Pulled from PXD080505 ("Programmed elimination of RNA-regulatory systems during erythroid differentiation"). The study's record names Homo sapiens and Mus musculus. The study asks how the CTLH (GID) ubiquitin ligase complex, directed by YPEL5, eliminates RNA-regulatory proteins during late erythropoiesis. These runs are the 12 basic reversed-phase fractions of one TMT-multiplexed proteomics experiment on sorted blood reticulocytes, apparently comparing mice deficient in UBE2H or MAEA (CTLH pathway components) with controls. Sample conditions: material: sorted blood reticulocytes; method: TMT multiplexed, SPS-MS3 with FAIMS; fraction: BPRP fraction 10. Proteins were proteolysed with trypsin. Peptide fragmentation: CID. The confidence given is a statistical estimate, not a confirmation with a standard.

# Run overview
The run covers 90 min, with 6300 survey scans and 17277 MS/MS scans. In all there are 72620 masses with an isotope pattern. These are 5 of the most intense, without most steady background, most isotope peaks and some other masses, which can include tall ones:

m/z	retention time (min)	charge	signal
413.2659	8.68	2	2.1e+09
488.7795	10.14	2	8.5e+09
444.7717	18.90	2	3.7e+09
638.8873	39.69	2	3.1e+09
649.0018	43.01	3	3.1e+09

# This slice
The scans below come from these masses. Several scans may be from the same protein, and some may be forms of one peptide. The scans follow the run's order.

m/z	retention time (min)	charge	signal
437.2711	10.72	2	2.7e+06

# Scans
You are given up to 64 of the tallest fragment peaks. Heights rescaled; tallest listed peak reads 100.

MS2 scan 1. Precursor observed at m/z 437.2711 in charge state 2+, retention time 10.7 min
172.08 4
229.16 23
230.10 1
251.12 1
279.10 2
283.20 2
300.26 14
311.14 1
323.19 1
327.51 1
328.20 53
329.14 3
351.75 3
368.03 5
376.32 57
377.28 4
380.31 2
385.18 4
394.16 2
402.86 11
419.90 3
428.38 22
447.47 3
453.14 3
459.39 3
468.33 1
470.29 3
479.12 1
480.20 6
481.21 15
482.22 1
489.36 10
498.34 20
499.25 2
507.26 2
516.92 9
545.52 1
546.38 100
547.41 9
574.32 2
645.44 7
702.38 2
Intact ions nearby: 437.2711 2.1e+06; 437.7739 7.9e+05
Peptide matches:
* NGGVGIK(tmt), probability 0.99
From: Heat shock protein 105 kDa (Hsph1, Q61699)
Fragment annotation:
- 489.36: y2 +IK(tmt)
- 546.38: y3 +G
- 645.44: y4 +V
- 351.75: y5²⁺ +G
- 385.18: b5
- 311.14: b4-NH3

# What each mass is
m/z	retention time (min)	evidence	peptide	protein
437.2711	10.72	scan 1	NGGVGIK(tmt)	Hsph1